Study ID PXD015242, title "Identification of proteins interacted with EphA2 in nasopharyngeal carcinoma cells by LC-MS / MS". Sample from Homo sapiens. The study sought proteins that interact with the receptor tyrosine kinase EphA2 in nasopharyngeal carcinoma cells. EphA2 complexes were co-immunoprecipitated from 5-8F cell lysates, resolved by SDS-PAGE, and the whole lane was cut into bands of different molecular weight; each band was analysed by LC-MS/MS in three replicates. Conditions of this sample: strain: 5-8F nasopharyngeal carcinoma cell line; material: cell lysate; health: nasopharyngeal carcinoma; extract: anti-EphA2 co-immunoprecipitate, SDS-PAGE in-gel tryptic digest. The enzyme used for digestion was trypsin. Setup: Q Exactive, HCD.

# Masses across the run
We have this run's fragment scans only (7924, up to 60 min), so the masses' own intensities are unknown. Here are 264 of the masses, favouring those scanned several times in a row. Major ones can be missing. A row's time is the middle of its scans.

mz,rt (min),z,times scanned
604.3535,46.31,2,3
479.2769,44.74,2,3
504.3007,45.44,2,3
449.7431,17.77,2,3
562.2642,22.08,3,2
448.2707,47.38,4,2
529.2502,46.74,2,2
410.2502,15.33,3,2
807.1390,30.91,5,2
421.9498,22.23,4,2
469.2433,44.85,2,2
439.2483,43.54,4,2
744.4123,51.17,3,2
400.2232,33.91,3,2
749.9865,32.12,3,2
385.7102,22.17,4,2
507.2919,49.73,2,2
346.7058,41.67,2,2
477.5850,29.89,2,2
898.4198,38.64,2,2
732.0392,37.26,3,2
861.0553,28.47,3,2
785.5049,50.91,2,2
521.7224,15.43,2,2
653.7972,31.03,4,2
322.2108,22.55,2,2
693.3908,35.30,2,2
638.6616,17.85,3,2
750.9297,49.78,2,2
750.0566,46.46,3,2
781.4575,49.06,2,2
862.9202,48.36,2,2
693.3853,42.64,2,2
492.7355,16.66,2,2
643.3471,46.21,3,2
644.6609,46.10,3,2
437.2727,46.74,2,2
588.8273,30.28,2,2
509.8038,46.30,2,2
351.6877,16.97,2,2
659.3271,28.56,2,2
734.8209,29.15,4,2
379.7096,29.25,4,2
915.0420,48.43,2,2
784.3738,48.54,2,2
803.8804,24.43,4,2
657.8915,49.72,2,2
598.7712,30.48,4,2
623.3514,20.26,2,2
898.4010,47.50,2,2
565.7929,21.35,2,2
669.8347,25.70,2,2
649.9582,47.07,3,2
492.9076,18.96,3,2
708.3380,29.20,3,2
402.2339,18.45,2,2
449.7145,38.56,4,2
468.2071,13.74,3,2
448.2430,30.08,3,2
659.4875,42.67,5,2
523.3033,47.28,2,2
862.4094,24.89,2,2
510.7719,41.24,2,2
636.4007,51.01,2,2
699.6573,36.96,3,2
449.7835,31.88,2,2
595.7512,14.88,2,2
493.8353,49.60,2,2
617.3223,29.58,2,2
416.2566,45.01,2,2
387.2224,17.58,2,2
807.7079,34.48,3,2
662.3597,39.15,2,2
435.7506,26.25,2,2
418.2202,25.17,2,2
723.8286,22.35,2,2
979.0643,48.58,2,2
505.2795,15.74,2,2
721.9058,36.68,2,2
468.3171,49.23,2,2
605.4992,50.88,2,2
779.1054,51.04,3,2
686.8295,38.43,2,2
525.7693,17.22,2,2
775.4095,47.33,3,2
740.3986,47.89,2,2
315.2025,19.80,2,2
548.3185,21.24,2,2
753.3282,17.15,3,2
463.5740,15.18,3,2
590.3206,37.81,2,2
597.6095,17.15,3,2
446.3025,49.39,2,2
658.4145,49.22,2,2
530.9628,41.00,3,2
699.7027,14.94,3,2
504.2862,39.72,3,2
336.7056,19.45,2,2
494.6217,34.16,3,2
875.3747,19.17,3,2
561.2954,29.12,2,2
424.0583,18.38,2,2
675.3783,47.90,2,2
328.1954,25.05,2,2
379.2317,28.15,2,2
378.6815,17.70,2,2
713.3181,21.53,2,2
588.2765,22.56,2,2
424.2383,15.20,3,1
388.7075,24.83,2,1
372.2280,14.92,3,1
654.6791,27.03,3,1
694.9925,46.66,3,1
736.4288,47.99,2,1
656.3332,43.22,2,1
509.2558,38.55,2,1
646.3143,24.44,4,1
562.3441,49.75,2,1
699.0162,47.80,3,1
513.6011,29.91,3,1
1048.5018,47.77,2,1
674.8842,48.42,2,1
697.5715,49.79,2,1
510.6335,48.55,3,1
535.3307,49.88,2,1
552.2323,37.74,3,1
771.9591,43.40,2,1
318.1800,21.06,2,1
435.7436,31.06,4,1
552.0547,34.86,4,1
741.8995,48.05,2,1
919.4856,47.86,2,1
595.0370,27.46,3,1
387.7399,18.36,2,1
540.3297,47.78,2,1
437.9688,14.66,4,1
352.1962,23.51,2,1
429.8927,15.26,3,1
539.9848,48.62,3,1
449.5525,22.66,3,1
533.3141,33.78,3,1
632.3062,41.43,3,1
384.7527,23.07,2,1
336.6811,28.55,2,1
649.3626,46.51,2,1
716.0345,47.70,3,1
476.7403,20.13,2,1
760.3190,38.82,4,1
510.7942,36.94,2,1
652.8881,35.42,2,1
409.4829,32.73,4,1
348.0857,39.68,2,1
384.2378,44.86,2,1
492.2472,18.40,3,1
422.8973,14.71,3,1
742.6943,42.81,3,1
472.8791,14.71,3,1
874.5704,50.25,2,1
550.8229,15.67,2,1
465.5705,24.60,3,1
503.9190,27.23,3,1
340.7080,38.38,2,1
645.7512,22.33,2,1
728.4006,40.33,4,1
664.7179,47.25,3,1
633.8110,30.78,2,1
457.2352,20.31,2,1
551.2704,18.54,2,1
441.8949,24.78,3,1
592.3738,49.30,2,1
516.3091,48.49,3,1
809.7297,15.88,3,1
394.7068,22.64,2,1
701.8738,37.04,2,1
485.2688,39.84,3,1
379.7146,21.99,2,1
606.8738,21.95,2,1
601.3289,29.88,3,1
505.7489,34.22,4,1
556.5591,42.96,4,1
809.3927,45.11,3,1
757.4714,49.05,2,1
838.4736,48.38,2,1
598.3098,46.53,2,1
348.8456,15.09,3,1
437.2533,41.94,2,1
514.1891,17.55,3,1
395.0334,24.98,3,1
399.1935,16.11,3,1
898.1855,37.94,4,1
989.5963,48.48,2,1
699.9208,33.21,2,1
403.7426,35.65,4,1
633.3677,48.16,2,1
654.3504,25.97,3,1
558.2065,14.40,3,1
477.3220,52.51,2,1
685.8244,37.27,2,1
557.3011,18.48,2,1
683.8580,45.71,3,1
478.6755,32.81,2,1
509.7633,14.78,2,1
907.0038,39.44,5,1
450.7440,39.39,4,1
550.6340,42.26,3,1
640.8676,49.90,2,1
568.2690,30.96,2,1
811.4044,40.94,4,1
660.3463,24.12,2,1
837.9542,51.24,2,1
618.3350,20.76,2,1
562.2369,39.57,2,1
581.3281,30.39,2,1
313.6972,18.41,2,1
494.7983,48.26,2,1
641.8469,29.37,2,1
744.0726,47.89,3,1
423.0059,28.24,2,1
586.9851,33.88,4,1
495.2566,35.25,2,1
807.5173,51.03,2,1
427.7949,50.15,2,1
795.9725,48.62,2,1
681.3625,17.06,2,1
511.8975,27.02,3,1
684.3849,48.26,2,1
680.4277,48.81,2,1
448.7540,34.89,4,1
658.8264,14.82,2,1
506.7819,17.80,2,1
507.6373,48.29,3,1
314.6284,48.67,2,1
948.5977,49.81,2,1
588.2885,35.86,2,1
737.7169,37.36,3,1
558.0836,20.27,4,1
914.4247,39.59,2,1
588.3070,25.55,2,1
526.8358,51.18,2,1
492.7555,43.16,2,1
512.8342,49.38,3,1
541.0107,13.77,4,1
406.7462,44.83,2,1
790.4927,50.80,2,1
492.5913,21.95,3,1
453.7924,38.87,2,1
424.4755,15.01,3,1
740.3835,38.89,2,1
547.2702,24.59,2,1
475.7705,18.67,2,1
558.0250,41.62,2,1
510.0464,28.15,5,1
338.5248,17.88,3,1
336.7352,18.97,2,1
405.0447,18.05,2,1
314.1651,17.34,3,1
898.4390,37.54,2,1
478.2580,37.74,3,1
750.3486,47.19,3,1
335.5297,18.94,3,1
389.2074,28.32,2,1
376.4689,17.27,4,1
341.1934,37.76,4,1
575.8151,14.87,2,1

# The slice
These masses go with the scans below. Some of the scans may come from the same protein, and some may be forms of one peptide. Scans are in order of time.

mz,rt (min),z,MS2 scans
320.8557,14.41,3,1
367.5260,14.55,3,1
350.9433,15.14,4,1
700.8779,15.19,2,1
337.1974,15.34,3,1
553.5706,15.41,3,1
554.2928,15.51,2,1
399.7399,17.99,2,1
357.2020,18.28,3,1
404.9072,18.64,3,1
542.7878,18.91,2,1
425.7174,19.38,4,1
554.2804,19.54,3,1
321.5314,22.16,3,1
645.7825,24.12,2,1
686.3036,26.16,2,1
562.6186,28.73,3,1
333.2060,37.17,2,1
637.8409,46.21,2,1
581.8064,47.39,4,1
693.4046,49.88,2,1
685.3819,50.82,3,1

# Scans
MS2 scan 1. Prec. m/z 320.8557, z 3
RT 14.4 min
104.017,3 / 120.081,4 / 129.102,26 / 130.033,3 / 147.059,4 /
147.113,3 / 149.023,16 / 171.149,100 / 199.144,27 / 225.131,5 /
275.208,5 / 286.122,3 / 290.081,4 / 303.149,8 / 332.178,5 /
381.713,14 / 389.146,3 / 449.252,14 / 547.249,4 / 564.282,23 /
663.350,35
Fragment assignments:
129.102 y1-H2O+
147.113 y1+
171.149 a2+
199.144 b2+
225.131 y3++
275.208 y2+
290.081 DC(+71.04) internal
303.149 C(+71.04)K internal
332.178 y5++
381.713 y6++
389.146 VDC(+71.04) internal
449.252 y3+
564.282 y4+
663.350 y5+
Peptide: VVVVDC(+71.04)KK (very likely)

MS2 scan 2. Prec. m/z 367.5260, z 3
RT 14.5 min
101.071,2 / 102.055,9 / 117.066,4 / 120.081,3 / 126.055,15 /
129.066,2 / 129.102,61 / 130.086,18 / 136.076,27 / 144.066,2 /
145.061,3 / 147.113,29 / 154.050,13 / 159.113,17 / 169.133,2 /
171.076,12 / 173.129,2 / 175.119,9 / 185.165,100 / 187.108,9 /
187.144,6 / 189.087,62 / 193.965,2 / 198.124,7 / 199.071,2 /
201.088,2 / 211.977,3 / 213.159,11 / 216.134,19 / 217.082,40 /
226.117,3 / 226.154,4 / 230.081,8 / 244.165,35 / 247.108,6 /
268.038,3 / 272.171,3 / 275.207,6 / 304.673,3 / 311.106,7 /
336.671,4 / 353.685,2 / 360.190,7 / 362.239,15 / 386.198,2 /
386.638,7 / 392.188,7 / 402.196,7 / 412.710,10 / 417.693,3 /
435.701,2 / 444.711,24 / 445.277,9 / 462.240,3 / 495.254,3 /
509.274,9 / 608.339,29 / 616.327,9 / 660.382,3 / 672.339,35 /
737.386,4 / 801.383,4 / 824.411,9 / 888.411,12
Fragment assignments:
102.055 immonium E
129.102 y1-H2O+
130.086 y1-NH3+
136.076 immonium Y
147.113 y1+
185.165 a2+
213.159 b2+
275.207 y2+
304.673 y5-CH4SO++
336.671 y5++
362.239 y3+
392.188 y6-H2O++
412.710 y7-CH4SO++
435.701 y7-H2O++
444.711 y7++
445.277 y4-CH4SO+
509.274 y4+
608.339 y5-CH4SO+
672.339 y5+
737.386 y6-CH4SO+
801.383 y6+
824.411 y7-CH4SO+
888.411 y7+
Peptide: LVSEYM(+15.99)SKK (near certain)

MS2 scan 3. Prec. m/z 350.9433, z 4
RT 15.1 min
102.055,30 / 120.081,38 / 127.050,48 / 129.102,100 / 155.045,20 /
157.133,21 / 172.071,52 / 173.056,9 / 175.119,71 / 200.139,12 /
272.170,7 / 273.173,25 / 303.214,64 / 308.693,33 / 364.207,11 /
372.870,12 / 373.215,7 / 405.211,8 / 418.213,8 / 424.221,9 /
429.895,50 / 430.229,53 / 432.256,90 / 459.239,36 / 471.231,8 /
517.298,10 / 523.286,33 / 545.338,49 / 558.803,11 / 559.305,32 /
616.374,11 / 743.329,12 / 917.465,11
Fragment assignments: none
Peptide: unknown

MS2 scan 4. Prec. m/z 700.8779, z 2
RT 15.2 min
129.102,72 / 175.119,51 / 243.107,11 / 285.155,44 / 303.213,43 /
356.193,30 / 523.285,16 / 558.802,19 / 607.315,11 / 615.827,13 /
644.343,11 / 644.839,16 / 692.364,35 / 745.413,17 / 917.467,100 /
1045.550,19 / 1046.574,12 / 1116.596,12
Fragment assignments: none
Peptide: not identified

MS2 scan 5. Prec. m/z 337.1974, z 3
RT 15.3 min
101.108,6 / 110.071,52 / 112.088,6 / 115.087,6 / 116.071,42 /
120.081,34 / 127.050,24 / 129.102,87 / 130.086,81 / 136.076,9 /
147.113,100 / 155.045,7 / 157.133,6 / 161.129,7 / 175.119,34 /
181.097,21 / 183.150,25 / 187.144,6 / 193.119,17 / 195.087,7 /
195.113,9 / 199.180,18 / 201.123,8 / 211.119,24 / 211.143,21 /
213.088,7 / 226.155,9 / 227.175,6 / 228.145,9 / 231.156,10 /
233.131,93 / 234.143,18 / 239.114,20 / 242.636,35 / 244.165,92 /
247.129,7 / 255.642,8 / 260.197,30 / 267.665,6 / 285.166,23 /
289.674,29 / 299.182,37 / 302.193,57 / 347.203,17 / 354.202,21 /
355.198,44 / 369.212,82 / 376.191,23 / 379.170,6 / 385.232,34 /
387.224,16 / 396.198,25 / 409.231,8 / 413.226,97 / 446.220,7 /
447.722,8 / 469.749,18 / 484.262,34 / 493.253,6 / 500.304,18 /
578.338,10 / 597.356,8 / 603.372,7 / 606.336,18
Fragment assignments:
101.108 immonium K
112.088 immonium R-NH3
129.102 y1-H2O+
130.086 y1-NH3+
147.113 y1+
183.150 PL-CO internal
211.119 b2-NH3+
211.143 PL internal
226.155 y2-H2O+
228.145 b2+
244.165 y2+
247.129 b5-NH3++
255.642 b5++
285.166 b3+
299.182 y5++
354.202 y6-H2O++
369.212 y3-H2O+
385.232 a4+
387.224 y3+
396.198 b4-NH3+
413.226 b4+
493.253 b5-NH3+
500.304 y4+
597.356 y5+
606.336 b6-NH3+
Peptide: ARGQPLE(+14.02)PK (very likely)

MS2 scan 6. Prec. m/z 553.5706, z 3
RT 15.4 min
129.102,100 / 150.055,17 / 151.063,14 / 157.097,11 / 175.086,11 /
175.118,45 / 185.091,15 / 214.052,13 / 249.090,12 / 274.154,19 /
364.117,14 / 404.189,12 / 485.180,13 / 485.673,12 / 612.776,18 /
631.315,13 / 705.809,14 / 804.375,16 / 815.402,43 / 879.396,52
Fragment assignments:
175.118 y1+
185.091 b2-CH4SO+
249.090 b2+
364.117 b3+
612.776 y10++
705.809 y12++
815.402 y7-CH4SO+
879.396 y7+
Peptide: TM(+15.99)DAGC(+57.02)KPYM(+15.99)APER (very likely)

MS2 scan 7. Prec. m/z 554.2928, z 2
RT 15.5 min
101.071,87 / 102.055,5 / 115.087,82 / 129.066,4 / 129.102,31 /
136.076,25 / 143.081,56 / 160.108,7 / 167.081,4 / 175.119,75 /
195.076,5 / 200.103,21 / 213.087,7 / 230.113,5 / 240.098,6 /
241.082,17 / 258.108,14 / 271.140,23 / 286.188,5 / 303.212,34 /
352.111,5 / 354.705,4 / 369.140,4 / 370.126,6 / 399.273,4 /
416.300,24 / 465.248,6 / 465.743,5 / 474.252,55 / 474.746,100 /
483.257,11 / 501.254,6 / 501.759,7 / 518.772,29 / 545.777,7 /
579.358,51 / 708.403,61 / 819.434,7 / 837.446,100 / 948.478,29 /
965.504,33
Fragment assignments: none
Peptide: no confident match

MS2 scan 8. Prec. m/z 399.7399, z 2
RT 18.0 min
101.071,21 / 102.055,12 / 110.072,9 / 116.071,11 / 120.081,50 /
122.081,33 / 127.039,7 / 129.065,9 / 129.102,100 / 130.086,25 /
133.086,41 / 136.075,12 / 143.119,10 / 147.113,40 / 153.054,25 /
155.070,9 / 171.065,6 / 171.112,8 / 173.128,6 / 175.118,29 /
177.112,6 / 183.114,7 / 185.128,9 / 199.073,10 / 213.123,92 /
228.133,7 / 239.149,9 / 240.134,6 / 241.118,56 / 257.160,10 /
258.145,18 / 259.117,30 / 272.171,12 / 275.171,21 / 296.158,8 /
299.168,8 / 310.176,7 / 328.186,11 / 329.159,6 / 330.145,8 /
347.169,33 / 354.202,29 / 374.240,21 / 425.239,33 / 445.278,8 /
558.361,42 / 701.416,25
Fragment assignments:
101.071 immonium Q
129.102 y1-H2O+
130.086 y1-NH3+
143.119 AV-CO internal
147.113 y1+
171.112 AV internal
185.128 LA internal
213.123 a2+
228.133 VQ internal
241.118 b2+
257.160 y2-H2O+
258.145 y2-NH3+
275.171 y2+
310.176 E(+14.02)LA-H2O internal
328.186 E(+14.02)LA internal
354.202 b3+
374.240 y3+
425.239 b4+
445.278 y4+
558.361 y5+
701.416 y6+
Peptide: PE(+14.02)LAVQK (very likely)

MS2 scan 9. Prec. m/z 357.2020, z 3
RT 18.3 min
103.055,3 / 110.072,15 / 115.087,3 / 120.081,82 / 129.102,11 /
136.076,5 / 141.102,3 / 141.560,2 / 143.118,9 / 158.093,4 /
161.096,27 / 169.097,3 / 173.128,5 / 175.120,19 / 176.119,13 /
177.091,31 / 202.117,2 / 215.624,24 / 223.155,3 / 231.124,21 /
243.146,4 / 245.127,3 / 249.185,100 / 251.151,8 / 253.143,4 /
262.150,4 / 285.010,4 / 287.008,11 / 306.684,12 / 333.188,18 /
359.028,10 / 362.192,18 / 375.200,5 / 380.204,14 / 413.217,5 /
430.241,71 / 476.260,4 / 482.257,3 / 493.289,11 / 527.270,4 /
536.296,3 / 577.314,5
Fragment assignments:
110.072 immonium H
120.081 immonium F
141.102 PA-CO internal
158.093 y1-NH3+
169.097 PA internal
175.120 y1+
215.624 y4++
223.155 HI-CO internal
243.146 b2+
245.127 y2-NH3+
251.151 HI internal
262.150 y2+
333.188 y3+
362.192 b3-H2O+
380.204 b3+
413.217 y4-NH3+
430.241 y4+
476.260 b4-NH3+
493.289 b4+
577.314 y5+
Peptide: NKHIFPASR (near certain)

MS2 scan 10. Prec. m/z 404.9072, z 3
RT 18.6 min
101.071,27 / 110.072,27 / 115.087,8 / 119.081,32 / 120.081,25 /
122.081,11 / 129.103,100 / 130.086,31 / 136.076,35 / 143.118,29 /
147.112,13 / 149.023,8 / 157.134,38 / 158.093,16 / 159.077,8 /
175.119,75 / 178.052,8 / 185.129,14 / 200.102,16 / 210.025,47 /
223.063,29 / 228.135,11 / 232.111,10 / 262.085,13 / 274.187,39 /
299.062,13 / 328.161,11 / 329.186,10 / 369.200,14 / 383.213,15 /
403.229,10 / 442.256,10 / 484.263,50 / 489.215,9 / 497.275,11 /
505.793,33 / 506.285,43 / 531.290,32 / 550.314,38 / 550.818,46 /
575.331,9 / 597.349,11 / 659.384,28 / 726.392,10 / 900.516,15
Fragment assignments:
101.071 immonium Q
157.134 a2+
158.093 y1-NH3+
175.119 y1+
185.129 b2+
274.187 y2+
328.161 AQQ internal
403.229 y3+
442.256 y7-NH3++
505.793 y8-H2O++
506.285 y8-NH3++
531.290 y4+
550.314 y9++
550.818 y9++ isotope
659.384 y5+
900.516 y7+
Peptide: LAQQIKQEVR (near certain)

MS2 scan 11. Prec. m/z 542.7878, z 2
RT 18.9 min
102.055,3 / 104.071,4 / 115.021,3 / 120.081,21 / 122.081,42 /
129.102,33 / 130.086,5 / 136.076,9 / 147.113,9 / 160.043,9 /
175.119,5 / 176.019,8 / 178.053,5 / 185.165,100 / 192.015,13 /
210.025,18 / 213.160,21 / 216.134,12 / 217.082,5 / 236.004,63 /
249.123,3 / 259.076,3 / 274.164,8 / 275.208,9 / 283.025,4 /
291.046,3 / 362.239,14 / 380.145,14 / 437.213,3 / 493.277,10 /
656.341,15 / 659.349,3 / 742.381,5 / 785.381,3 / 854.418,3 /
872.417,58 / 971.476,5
Against scan 2, the neutral mass is about 16.00 Da lighter. Shared peaks include that scan's b2+, y1+, y2+ and y3+. Moved by the same mass: that scan's y4+ to 493.277, y5+ to 656.341, y6+ to 785.381, y7+ to 872.417.
Fragment assignments:
102.055 immonium E
129.102 y1-H2O+
130.086 y1-NH3+
136.076 immonium Y
147.113 y1+
185.165 a2+
213.160 b2+
216.134 SK internal
217.082 SE internal
275.208 y2+
362.239 y3+
380.145 SEY internal
493.277 y4+
656.341 y5+
785.381 y6+
854.418 y7-H2O+
872.417 y7+
971.476 y8+
Peptide: LVSEYMSKK (near certain)

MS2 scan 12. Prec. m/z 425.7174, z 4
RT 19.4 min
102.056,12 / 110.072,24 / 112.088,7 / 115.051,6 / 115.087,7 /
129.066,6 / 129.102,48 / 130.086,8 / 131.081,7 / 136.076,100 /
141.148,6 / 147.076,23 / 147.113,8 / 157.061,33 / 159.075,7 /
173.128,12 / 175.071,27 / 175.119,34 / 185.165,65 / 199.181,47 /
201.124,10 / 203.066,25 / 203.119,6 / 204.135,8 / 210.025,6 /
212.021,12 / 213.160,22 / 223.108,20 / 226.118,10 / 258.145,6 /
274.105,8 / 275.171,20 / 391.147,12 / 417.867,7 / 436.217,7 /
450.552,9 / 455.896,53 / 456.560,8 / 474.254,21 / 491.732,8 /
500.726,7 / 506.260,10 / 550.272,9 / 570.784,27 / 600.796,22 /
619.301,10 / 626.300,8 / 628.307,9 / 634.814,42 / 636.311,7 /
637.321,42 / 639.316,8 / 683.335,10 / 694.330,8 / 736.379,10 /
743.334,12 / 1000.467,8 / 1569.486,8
Fragment assignments:
102.056 immonium E
110.072 immonium H
129.102 y1-H2O+
130.086 y1-NH3+
147.113 y1+
199.181 a2+
204.135 y2+
258.145 y3-NH3+
275.171 y3+
436.217 y8++
491.732 y9-H2O++
550.272 y10++
600.796 y11++
628.307 y6+
636.311 y12++
743.334 y7+
1000.467 y9+
Peptide: LLSDATVEKDESHAGK (near certain)

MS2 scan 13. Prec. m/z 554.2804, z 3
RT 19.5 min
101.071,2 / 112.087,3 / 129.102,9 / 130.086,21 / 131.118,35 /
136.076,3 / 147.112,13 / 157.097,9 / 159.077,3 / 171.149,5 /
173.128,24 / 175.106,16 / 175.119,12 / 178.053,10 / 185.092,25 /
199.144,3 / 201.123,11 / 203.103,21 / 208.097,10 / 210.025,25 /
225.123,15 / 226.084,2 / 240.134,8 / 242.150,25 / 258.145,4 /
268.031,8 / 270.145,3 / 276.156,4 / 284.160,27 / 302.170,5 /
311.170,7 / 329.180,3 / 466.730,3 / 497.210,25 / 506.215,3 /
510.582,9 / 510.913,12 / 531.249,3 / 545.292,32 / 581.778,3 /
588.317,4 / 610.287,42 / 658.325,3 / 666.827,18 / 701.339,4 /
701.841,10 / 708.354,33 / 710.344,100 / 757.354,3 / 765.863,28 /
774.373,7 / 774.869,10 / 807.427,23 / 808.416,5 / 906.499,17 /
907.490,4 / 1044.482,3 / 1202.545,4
Fragment assignments:
101.071 immonium Q
112.087 immonium R-NH3
175.119 y1+
225.123 b2-NH3+
240.134 SIG-H2O internal
242.150 b2+
258.145 SIG internal
311.170 b3-H2O+
329.180 b3+
466.730 y7++
531.249 y8++
581.778 y9++
588.317 y4+
610.287 y10++
666.827 y11++
701.339 y12-H2O++
710.344 y12++
765.863 y13-NH3++
774.373 y13++
774.869 y13++ isotope
1044.482 y8-NH3+
1202.545 y10-NH3+
Peptide: LQSIGTENTEE(+14.02)NRR (likely); alternatively LQSIGTENTE(+14.02)ENRR (long shot)

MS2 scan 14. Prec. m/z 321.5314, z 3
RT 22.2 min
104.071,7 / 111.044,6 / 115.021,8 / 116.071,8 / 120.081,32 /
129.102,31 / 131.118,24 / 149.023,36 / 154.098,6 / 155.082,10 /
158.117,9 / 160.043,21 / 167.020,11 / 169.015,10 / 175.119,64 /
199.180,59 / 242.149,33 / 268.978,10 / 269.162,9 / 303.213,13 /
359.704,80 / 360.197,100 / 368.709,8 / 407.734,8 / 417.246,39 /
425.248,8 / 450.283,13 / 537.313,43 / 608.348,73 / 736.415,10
Fragment assignments:
120.081 immonium F
175.119 y1+
199.180 a2+
242.149 LQ internal
269.162 y4++
303.213 y2+
359.704 y6-H2O++
360.197 y6-NH3++
368.709 y6++
425.248 y7++
450.283 y3+
537.313 y4+
608.348 y5+
736.415 y6+
Peptide: LLQASFKR (near certain)

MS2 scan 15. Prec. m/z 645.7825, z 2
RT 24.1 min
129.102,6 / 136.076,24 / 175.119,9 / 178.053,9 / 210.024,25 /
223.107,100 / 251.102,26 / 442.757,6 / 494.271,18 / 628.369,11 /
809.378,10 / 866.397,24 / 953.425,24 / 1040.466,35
Fragment assignments:
136.076 immonium Y
175.119 y1+
223.107 a2+
251.102 b2+
494.271 y4+
809.378 y7+
866.397 y8+
953.425 y9+
1040.466 y10+
Peptide: SYSSGGE(+14.02)DGYVR (likely); alternatively SYSSGGED(+14.02)GYVR (long shot)

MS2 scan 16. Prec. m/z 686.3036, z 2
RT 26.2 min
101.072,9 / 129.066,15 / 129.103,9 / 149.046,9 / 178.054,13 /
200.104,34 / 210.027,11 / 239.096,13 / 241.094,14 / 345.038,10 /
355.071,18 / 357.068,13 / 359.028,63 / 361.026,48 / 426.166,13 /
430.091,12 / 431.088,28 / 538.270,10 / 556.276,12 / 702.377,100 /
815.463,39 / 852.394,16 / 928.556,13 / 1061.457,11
Fragment assignments: none
Peptide: no confident match

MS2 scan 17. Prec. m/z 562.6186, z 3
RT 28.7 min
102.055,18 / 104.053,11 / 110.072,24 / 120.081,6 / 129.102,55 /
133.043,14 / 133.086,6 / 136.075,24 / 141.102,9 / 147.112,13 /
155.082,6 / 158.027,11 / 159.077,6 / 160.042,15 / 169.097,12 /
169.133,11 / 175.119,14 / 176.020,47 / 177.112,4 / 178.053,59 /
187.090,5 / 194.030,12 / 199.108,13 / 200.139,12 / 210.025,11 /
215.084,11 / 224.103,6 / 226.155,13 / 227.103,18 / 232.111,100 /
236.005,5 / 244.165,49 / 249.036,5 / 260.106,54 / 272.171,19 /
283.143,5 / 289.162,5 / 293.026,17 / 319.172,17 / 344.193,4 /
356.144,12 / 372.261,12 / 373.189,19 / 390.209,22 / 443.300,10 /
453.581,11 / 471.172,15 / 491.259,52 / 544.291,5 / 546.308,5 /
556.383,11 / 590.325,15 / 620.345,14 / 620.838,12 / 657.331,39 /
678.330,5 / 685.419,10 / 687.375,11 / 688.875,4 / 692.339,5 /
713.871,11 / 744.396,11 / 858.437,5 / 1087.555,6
Fragment assignments:
102.055 immonium E
129.102 y1-H2O+
133.043 a1+
147.112 y1+
226.155 y2-H2O+
232.111 a2+
244.165 y2+
260.106 b2+
372.261 y3+
373.189 b3+
443.300 y4+
544.291 y10++
556.383 y5+
657.331 y12++
685.419 y6+
713.871 y13++
1087.555 y10+
Peptide: C(+57.02)VLPEE(+14.02)DSGELAKPK (toss-up); alternatively C(+57.02)VLPEED(+14.02)SGELAKPK (long shot); alternatively C(+57.02)VLPEEDSGE(+14.02)LAKPK (long shot)

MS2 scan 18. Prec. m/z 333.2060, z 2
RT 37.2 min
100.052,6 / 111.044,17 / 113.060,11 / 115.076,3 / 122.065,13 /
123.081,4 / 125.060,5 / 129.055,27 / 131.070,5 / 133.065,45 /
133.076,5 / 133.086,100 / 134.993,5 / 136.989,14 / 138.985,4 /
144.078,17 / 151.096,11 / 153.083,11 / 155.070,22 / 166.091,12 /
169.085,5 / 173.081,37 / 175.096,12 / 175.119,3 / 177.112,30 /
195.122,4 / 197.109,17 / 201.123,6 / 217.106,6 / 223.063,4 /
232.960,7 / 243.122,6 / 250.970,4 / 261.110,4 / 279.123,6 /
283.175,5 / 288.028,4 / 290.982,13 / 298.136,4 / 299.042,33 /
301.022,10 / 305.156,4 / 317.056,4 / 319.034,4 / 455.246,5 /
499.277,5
Fragment assignments: none
Peptide: unidentified

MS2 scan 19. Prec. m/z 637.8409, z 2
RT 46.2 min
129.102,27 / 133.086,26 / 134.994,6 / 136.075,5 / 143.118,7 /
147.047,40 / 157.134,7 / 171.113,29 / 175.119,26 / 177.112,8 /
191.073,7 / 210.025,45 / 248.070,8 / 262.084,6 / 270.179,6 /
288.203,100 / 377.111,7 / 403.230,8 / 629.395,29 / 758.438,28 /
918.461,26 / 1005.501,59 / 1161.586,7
Fragment assignments: none
Peptide: not identified

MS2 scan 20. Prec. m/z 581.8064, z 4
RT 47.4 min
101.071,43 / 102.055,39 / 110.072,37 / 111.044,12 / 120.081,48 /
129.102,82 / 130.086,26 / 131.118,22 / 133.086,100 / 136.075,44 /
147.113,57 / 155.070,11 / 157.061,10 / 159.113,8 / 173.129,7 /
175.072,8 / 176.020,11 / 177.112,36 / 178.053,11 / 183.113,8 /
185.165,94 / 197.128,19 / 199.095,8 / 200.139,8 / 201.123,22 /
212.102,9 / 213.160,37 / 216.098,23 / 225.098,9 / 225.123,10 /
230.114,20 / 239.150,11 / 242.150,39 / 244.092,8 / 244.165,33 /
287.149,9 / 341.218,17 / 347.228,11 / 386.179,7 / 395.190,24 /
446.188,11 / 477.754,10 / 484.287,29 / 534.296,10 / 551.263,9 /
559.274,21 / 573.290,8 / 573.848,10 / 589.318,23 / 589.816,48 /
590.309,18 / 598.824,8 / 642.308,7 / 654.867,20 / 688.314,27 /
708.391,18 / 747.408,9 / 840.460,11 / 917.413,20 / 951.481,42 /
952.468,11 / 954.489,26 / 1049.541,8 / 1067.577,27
Fragment assignments:
101.071 immonium Q
102.055 immonium E
110.072 immonium H
129.102 y1-H2O+
130.086 y1-NH3+
147.113 y1+
175.072 a2+
341.218 QVI internal
347.228 y3+
386.179 b7-H2O++
395.190 b7++
446.188 b4+
477.754 y8++
484.287 y4+
534.296 y9++
559.274 b5+
589.318 y15+++
589.816 y10-NH3++
654.867 y11++
688.314 b6+
840.460 y7+
917.413 b8+
954.489 y8+
1067.577 y9+
Peptide: SDKDLETQVIQLNEQVHSLK (near certain)

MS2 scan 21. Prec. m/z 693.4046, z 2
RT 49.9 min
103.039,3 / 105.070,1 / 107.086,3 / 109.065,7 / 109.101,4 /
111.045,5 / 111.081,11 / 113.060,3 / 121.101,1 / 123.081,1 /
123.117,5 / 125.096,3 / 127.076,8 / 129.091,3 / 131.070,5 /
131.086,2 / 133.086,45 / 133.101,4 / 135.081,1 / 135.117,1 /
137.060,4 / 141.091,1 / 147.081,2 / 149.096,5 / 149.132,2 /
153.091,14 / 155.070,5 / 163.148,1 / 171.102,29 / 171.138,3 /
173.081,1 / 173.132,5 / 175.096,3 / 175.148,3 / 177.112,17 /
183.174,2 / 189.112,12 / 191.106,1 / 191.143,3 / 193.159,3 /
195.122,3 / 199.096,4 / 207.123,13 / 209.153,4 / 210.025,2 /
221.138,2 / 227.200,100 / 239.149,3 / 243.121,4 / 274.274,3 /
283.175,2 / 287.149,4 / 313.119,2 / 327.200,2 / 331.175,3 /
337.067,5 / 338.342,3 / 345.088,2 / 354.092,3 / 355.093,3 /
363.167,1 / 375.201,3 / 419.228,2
Fragment assignments: none
Peptide: no reliable match

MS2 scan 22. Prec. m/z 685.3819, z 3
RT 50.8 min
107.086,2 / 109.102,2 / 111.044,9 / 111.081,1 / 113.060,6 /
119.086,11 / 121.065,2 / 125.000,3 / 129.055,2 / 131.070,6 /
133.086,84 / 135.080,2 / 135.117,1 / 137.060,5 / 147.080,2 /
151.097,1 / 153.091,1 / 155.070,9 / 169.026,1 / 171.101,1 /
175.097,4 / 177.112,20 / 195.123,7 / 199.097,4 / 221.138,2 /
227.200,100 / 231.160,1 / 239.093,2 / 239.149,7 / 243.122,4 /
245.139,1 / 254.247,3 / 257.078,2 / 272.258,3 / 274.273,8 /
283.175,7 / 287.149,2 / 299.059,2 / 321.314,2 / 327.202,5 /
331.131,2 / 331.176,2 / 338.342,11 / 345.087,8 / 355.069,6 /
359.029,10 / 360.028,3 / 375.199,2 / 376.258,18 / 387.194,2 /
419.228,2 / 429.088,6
Fragment assignments: none
Peptide: unassigned

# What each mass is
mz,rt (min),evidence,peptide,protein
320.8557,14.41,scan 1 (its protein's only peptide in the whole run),VVVVDC(+71.04)KK,TIMM50 (rests on one peptide)
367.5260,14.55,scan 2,LVSEYM(+15.99)SKK,ADH5
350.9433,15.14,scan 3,not assigned,-
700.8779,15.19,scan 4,not assigned,-
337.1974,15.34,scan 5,ARGQPLE(+14.02)PK,-
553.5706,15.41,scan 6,TM(+15.99)DAGC(+57.02)KPYM(+15.99)APER,MAP2K3
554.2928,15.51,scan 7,not assigned,-
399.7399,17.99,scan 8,PE(+14.02)LAVQK,PSMD7
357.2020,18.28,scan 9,NKHIFPASR,FAM50A (or a close relative)
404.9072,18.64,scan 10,LAQQIKQEVR,MTHFD2
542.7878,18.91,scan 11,LVSEYMSKK,ADH5
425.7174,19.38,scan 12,LLSDATVEKDESHAGK,FAM50A
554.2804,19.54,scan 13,LQSIGTENTEE(+14.02)NRR (site uncertain),ALDOA
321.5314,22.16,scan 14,LLQASFKR,MAPRE2
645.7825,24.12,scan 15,SYSSGGE(+14.02)DGYVR (site uncertain),EIF3I
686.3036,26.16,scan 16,not assigned,-
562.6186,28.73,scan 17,C(+57.02)VLPEE(+14.02)DSGELAKPK (site uncertain),STRAP
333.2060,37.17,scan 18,not assigned,-
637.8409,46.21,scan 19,not assigned,-
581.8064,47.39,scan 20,SDKDLETQVIQLNEQVHSLK,MAPRE2
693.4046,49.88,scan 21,not assigned,-
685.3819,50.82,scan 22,not assigned,-

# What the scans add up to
- Scans 9 and 12: 2 peptides of Protein FAM50A (FAM50A, Q14320). These scans cover residues 290-305 and 315-323 of its 339 residues. 1 of the peptides could also come from a close relative.
- Scans 14 and 20: 2 peptides of Microtubule-associated protein RP/EB family member 2 (MAPRE2, Q15555). These scans cover residues 120-127 and 236-255 of its 327 residues.